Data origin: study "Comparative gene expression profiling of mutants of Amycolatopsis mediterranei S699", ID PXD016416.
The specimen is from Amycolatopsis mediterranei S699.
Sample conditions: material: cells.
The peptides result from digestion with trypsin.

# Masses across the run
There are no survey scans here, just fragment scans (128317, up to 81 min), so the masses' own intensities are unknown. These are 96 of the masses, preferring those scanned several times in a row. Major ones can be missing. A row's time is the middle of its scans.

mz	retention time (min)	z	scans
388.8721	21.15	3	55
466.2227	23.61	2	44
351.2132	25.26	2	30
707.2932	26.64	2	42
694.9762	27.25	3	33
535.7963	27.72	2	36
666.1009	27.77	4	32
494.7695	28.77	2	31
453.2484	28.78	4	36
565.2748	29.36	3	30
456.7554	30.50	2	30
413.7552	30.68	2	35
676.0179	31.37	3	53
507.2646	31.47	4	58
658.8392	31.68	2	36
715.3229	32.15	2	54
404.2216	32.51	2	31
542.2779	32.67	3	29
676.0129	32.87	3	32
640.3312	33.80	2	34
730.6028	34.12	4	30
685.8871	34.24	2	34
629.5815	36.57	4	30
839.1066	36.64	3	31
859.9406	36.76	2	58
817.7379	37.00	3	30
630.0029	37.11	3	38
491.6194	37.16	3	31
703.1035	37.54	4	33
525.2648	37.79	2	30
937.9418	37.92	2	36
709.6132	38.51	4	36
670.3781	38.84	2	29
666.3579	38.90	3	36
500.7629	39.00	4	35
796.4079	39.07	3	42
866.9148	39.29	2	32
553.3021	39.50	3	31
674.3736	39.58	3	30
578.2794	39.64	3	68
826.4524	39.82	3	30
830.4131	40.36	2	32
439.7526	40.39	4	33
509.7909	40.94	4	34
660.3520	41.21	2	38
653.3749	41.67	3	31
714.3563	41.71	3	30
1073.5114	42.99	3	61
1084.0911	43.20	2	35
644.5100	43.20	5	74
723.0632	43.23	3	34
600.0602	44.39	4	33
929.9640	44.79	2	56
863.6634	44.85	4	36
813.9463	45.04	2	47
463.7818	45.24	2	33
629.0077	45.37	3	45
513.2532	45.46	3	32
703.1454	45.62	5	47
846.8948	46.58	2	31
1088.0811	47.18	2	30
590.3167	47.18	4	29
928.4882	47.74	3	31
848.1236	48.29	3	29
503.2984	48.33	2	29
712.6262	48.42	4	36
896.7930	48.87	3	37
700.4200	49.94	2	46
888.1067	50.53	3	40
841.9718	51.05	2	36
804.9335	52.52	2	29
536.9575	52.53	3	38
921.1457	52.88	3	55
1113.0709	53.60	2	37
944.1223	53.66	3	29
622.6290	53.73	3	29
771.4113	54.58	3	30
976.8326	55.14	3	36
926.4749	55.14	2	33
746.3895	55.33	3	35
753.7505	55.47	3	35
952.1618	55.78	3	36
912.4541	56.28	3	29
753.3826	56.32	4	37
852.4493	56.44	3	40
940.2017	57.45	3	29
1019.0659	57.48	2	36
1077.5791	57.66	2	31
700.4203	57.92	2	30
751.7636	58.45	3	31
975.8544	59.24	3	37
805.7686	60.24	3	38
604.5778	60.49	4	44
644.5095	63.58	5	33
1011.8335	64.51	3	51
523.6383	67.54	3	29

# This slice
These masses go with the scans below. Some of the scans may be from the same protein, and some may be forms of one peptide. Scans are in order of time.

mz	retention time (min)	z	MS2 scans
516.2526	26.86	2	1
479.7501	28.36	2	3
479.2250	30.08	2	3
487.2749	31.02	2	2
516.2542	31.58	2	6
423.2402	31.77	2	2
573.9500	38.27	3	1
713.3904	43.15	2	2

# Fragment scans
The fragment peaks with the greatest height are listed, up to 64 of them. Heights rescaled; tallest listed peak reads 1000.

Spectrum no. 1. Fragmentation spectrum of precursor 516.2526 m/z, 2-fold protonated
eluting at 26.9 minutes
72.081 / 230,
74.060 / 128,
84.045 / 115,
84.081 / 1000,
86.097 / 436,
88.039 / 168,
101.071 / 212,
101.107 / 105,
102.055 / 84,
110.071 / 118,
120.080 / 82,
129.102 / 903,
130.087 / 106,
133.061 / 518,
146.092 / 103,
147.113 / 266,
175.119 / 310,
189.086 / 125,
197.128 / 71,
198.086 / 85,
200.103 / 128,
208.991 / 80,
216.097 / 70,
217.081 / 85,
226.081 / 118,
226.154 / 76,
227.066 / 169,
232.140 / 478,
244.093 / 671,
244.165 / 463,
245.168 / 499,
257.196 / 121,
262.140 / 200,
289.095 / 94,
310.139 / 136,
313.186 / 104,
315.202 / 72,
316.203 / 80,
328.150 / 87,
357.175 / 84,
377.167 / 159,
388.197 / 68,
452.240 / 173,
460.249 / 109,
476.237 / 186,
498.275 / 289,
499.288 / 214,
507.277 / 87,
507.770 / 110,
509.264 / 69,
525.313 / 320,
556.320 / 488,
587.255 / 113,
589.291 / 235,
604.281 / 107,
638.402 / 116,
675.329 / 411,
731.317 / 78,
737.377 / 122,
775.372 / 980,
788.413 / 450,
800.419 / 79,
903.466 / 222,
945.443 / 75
Interpretation: DQLAQVDDK
How sure: 99%
Matched peaks: immonium V (72.081), immonium Q-NH3 (84.045), immonium K-NH3 (84.081), immonium L/I (86.097), a1 (88.039), immonium Q (101.071), immonium K (101.107), y1-H2O (129.102), y1-NH3 (130.087), y1 (147.113), a2 (216.097), b2-H2O (226.081), b2-NH3 (227.066), b2 (244.093), y2 (262.140), internal-QLA (313.186), b3 (357.175), y3 (377.167), y4 (476.237), y6 (675.329), y7 (788.413)
Apparently also in the isolation window: KKWELDGR (2+), giving y1 (175.119), y2 (232.140), b2 (257.196), y4 (460.249), y5 (589.291), y6 (775.372), y7 (903.466)

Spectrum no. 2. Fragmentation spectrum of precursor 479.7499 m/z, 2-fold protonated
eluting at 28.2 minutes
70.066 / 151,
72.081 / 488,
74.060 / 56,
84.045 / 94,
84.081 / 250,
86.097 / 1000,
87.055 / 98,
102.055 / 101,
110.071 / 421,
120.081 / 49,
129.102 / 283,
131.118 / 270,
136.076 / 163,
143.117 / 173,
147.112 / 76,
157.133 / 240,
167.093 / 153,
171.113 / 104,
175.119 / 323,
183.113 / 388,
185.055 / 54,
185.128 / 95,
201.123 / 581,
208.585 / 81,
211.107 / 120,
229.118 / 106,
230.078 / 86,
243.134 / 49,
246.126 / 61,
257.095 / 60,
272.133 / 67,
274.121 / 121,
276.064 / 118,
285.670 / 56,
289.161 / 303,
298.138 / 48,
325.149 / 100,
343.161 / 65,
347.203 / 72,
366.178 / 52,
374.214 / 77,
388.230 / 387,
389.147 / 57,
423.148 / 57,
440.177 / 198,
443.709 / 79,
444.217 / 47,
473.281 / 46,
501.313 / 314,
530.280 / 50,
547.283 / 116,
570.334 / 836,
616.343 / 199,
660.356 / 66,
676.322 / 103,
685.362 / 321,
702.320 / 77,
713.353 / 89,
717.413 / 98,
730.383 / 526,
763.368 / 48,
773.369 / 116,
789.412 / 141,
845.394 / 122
Interpretation: EVNDLVNR
How sure: 99%
Matched peaks: immonium V (72.081), immonium E-H2O (84.045), immonium L/I (86.097), immonium N (87.055), a1 (102.055), y1 (175.119), a2 (201.123), b2-H2O (211.107), b2 (229.118), internal-ND (230.078), y2-NH3 (272.133), y2 (289.161), b3-H2O (325.149), b3 (343.161), y3 (388.230), b4-H2O (440.177), y4 (501.313), y5 (616.343), y6-NH3 (713.353), y6 (730.383)

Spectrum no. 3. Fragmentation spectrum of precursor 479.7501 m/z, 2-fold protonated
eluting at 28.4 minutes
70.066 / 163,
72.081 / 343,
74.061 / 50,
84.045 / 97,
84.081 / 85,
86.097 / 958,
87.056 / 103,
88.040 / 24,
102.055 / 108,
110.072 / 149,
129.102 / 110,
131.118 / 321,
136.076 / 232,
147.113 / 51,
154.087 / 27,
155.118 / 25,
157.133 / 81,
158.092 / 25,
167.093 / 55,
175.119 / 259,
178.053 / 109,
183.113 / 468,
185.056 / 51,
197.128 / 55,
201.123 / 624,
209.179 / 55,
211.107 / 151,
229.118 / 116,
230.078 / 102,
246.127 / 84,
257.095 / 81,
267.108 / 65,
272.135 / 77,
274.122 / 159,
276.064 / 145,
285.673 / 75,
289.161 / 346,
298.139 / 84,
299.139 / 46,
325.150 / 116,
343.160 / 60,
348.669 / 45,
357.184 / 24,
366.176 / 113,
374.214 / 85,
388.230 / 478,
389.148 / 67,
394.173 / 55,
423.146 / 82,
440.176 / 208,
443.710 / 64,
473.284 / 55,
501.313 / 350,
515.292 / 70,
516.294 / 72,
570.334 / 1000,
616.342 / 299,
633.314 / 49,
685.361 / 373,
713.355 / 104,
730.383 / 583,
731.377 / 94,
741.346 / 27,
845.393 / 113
The same precursor as scan 2 and at about the same time. The peaks in common include that scan's b2, b3, y1, y2, y3, y4, y5 and y6.
Interpretation: EVNDLVNR
How sure: 99%
Matched peaks: immonium V (72.081), immonium E-H2O (84.045), immonium L/I (86.097), immonium N (87.056), immonium D (88.040), a1 (102.055), y1-NH3 (158.092), y1 (175.119), a2 (201.123), b2-H2O (211.107), b2 (229.118), internal-ND (230.078), y2-NH3 (272.135), y2 (289.161), b3-H2O (325.150), b3 (343.160), y6-NH3 2+ (357.184), y3 (388.230), b4-H2O (440.176), y4 (501.313), y5 (616.342), y6-NH3 (713.355), y6 (730.383)

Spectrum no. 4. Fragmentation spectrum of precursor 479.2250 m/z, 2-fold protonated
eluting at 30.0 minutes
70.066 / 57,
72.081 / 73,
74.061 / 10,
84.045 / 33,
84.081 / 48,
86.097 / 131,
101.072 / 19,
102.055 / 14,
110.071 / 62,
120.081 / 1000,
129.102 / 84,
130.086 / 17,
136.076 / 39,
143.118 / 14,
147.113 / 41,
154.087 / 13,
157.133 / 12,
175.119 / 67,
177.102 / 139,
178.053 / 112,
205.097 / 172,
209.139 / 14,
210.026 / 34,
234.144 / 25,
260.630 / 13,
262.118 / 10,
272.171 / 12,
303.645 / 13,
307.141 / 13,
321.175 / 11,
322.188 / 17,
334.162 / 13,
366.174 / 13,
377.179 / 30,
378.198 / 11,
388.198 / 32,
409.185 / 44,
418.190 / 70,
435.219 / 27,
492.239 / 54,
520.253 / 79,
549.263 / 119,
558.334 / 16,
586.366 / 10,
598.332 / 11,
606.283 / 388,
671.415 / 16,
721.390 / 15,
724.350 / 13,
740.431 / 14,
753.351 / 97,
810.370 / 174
Interpretation: FGFGGGGGSSK
How sure: 99%
Matched peaks: immonium K-NH3 (84.081), immonium F (120.081), y1-H2O (129.102), y1-NH3 (130.086), y1 (147.113), a2 (177.102), b2 (205.097), y2 (234.144), internal-GFG (262.118), y8 2+ (303.645), y3 (321.175), y9 2+ (377.179), y4 (378.198), b4 (409.185), y5-NH3 (418.190), y5 (435.219), y6 (492.239), y7 (549.263), y8 (606.283), y9 (753.351), y10 (810.370)

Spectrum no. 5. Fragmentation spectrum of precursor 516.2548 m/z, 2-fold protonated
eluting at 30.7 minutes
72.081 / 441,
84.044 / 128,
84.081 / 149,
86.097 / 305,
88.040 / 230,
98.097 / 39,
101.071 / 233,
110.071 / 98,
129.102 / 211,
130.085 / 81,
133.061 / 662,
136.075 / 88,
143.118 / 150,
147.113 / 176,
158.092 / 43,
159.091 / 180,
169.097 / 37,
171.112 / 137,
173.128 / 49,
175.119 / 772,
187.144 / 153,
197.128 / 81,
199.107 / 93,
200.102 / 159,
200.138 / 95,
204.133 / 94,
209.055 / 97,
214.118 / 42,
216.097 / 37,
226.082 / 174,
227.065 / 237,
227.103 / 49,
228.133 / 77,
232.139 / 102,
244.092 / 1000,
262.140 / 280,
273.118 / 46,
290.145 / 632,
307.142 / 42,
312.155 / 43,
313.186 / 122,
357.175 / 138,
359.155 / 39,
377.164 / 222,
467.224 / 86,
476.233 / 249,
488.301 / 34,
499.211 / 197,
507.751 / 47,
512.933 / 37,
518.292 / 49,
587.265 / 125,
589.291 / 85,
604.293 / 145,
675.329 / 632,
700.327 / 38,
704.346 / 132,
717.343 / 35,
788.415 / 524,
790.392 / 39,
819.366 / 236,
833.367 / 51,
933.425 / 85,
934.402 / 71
The same precursor as scan 1, but 4 min later. Shared peaks include that scan's b2, b3, y1, y2, y3, y4, y6 and y7.
Interpretation: DQLAQVDDK
How sure: 99%
Matched peaks: immonium V (72.081), immonium Q-NH3 (84.044), immonium K-NH3 (84.081), immonium L/I (86.097), a1 (88.040), immonium Q (101.071), y1-H2O (129.102), y1-NH3 (130.085), y1 (147.113), internal-AQ (200.102), internal-QV-CO (200.138), a2 (216.097), b2-H2O (226.082), b2-NH3 (227.065), internal-QV (228.133), b2 (244.092), y2 (262.140), internal-QLA (313.186), b3 (357.175), y3-H2O (359.155), y3 (377.164), y4 (476.233), y5-NH3 (587.265), y5 (604.293), y6 (675.329), y7 (788.415)

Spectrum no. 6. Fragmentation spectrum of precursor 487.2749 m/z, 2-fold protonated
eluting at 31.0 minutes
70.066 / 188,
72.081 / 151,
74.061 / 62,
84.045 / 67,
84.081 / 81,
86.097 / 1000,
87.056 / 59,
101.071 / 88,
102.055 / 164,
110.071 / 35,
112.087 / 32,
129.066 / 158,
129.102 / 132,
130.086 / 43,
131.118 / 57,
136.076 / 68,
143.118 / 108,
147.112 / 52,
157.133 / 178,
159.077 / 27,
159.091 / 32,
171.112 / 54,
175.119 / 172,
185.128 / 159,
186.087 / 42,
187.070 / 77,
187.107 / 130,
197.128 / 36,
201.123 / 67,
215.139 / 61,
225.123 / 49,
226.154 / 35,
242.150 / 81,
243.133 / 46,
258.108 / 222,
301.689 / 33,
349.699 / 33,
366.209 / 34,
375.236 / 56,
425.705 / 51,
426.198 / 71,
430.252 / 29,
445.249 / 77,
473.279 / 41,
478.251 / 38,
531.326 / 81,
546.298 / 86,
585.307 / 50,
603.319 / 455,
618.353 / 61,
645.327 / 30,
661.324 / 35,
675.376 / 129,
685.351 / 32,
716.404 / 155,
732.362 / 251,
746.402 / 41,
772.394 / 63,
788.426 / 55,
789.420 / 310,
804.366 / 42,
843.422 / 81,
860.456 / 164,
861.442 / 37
Interpretation: IANGSGVTVR
How sure: 99%
Matched peaks: immonium V (72.081), immonium T (74.061), immonium L/I (86.097), immonium N (87.056), immonium R-NH3 (112.087), a2 (157.133), y1 (175.119), b2 (185.128), internal-AN (186.087), internal-VT (201.123), y3 (375.236), b5-NH3 (426.198), y5 (531.326), y6 (618.353), y7 (675.376), y8-NH3 (772.394), y8 (789.420), y9-NH3 (843.422), y9 (860.456)
Apparently also in the isolation window: AGLADGSVQR (2+), giving b2 (129.066), b3 (242.150), y5 (546.298), y6 (661.324), y7 (732.362)

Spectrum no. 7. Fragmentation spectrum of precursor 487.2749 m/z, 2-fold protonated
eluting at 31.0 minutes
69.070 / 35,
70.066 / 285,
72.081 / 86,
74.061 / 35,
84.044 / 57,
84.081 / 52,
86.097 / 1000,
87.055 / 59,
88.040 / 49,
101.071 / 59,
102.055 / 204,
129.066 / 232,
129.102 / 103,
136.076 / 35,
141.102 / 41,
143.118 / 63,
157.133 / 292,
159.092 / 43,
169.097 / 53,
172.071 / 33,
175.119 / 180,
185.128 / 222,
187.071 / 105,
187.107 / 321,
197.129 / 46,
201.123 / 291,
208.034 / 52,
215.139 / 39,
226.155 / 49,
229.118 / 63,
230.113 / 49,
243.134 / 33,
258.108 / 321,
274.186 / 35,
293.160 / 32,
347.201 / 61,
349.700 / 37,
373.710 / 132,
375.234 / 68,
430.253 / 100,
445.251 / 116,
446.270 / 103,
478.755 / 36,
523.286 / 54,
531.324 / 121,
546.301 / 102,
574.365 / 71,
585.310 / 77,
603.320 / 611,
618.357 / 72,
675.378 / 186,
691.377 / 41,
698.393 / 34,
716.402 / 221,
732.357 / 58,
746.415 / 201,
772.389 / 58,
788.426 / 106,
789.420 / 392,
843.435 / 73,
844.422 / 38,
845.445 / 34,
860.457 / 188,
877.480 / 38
Same precursor as scan 6 and at about the same time. Recurring here: scan 6's b2, y1, y3, y5, y6, y7, y8 and y9.
Interpretation: IANGSGVTVR
How sure: 99%
Matched peaks: immonium V (72.081), immonium T (74.061), immonium L/I (86.097), immonium N (87.055), a2 (157.133), y1 (175.119), b2 (185.128), y2 (274.186), y3 (375.234), y5 (531.324), y6 (618.357), y7 (675.378), y8-NH3 (772.389), y8 (789.420), y9-NH3 (843.435), y9 (860.457)
Apparently also in the isolation window: DLGDKVTAR (2+), giving b2 (229.118), y3 (347.201), y4 (446.270), y5 (574.365), y7 (746.415)

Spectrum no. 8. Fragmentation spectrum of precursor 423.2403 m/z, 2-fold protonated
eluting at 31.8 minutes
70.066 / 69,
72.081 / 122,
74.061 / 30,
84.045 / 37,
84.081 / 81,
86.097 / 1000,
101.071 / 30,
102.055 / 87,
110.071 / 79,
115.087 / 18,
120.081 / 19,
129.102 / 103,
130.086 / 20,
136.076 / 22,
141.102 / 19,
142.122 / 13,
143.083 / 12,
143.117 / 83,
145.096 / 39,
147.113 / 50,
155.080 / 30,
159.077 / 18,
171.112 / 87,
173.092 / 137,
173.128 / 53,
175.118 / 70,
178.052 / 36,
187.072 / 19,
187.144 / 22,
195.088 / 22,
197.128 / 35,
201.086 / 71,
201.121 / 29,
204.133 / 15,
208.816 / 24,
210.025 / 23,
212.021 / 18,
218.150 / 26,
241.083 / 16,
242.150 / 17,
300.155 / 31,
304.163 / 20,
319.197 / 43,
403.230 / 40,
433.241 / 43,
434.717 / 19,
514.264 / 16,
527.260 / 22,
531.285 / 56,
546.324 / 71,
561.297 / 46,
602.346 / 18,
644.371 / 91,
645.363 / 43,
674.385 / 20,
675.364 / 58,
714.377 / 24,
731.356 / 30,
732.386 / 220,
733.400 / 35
Interpretation: LGELNTAK
How sure: 99%
Matched peaks: immonium T (74.061), immonium E-H2O (84.045), immonium K-NH3 (84.081), immonium L/I (86.097), immonium E (102.055), y1-H2O (129.102), y1-NH3 (130.086), a2 (143.117), internal-TA-CO (145.096), y1 (147.113), internal-TA-H2O (155.080), internal-GE-CO (159.077), b2 (171.112), internal-TA (173.092), internal-GE (187.072), y2-NH3 (201.121), y2 (218.150), b3 (300.155), y3 (319.197), y4 (433.241), y5 (546.324), y6 (675.364), y7-H2O (714.377), y7 (732.386)

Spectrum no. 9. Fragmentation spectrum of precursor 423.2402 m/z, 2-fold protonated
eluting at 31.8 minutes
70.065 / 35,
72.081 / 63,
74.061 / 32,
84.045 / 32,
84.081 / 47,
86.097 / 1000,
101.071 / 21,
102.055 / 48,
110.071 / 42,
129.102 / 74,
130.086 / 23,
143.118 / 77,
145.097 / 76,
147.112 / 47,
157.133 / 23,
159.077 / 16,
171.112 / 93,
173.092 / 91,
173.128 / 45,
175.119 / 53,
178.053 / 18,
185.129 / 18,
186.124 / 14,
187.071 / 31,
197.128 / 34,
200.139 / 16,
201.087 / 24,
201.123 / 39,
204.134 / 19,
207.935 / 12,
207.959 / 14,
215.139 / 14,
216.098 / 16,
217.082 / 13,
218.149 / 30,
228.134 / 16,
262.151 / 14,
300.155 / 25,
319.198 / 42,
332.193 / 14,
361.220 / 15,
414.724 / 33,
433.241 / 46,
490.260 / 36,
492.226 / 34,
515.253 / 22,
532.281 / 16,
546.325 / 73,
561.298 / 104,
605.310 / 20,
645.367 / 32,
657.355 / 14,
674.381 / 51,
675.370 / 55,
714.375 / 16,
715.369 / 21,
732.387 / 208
Same precursor as scan 8 and at about the same time. The peaks in common include scan 8's b3, y1, y2, y3, y4, y5, y6 and y7.
Interpretation: LGELNTAK
How sure: 99%
Matched peaks: immonium T (74.061), immonium E-H2O (84.045), immonium K-NH3 (84.081), immonium L/I (86.097), immonium E (102.055), y1-H2O (129.102), y1-NH3 (130.086), a2 (143.118), internal-TA-CO (145.097), y1 (147.112), internal-GE-CO (159.077), b2 (171.112), internal-TA (173.092), internal-GE (187.071), y2-H2O (200.139), y2-NH3 (201.123), internal-NT (216.098), y2 (218.149), internal-LN (228.134), b3 (300.155), y3 (319.198), prec-NH3 2+ (414.724), y4 (433.241), y5 (546.325), y6-H2O (657.355), y6 (675.370), y7-H2O (714.375), y7-NH3 (715.369), y7 (732.387)

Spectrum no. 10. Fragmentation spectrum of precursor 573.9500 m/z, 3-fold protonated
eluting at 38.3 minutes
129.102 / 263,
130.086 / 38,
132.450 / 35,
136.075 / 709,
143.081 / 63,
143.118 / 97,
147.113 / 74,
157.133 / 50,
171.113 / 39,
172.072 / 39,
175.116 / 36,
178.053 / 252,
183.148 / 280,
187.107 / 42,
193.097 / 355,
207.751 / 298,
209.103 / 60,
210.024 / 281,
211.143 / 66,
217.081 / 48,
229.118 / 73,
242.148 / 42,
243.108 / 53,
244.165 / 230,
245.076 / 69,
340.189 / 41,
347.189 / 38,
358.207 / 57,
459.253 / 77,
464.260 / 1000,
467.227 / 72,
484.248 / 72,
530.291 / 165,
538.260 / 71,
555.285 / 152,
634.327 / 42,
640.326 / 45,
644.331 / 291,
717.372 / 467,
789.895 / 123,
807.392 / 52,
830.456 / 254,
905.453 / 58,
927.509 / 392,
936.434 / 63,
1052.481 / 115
Interpretation: no peptide assigned
Some peaks fit a peptide that may have been co-isolated: NGAQLAIDEYNATNPK (3+), giving y1 (147.113), b2 (172.072), b3 (243.108), y2 (244.165), y3 (358.207), y4 (459.253), b5 (484.248), y5 (530.291), b6 (555.285), y6 (644.331)

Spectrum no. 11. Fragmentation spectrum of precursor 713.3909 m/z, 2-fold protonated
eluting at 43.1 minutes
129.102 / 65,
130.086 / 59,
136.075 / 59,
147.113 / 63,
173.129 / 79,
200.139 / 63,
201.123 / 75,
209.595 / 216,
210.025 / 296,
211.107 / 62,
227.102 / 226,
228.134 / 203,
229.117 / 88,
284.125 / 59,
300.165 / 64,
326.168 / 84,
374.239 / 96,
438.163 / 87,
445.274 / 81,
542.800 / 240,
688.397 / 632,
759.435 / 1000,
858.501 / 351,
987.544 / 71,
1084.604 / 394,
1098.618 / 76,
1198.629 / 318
Interpretation: INGGPEVAGSVANLK
How sure: 99%
Matched peaks: y1-H2O (129.102), y1-NH3 (130.086), y1 (147.113), a2 (200.139), internal-EV-CO (201.123), b2-NH3 (211.107), internal-PE (227.102), b2 (228.134), internal-EV (229.117), internal-GPE (284.125), internal-PEV (326.168), y3 (374.239), y4 (445.274), y11 2+ (542.800), y7 (688.397), y8 (759.435), y9 (858.501), y10 (987.544), y11 (1084.604), y13 (1198.629)

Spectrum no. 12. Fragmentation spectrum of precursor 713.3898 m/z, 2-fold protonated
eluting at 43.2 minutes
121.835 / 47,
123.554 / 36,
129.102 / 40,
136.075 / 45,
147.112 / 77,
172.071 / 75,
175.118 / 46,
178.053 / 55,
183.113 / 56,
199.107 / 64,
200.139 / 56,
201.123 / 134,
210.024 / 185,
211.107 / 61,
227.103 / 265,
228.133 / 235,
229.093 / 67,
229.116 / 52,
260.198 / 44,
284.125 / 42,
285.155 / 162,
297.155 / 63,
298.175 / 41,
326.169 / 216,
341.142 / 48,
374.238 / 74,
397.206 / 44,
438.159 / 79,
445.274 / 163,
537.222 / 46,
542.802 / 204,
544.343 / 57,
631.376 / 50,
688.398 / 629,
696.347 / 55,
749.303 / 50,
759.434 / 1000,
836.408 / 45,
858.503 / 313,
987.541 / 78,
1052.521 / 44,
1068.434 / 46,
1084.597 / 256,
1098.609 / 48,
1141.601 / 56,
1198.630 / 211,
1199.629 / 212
Same precursor as scan 11 and at about the same time. Recurring here: that scan's y4, y7, y8, y9, y10, y11, y11 2+ and y13.
Interpretation: INGGPEVAGSVANLK
How sure: 99%
Matched peaks: y1-H2O (129.102), y1 (147.112), internal-NG (172.071), internal-PE-CO (199.107), a2 (200.139), internal-EV-CO (201.123), b2-NH3 (211.107), internal-PE (227.103), b2 (228.133), internal-NGG (229.093), internal-EV (229.116), y2 (260.198), internal-GPE (284.125), b3 (285.155), internal-PEV (326.169), internal-GGPE (341.142), y3 (374.238), internal-PEVA (397.206), y4 (445.274), y11 2+ (542.802), y5 (544.343), y6 (631.376), y7 (688.398), y8 (759.434), y9 (858.503), y10 (987.541), y11 (1084.597), y13 (1198.630), y13 13C (1199.629)

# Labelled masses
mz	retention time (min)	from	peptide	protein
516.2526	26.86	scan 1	DQLAQVDDK	ffh
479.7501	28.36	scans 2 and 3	EVNDLVNR	ffh
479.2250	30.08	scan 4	FGFGGGGGSSK	ffh
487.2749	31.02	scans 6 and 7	IANGSGVTVR	ffh
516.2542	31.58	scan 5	DQLAQVDDK	ffh
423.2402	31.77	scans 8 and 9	LGELNTAK	Secreted protein (A0A9R0P2G2)
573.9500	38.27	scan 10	unassigned	-
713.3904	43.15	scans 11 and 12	INGGPEVAGSVANLK	Secreted protein (A0A9R0P2G2)

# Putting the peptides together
- Scans 1, 2, 3, 4, 5, 6 and 7: 4 peptides of Signal recognition particle protein (ffh, A0A9R0NTP4). These scans cover residues 363-371, 402-419 and 434-444 of its 512 residues.
- Scans 8, 9, 11 and 12: 2 peptides of Secreted protein (RAM_32590, A0A9R0P2G2). These scans cover residues 69-83 and 112-119 of its 134 residues.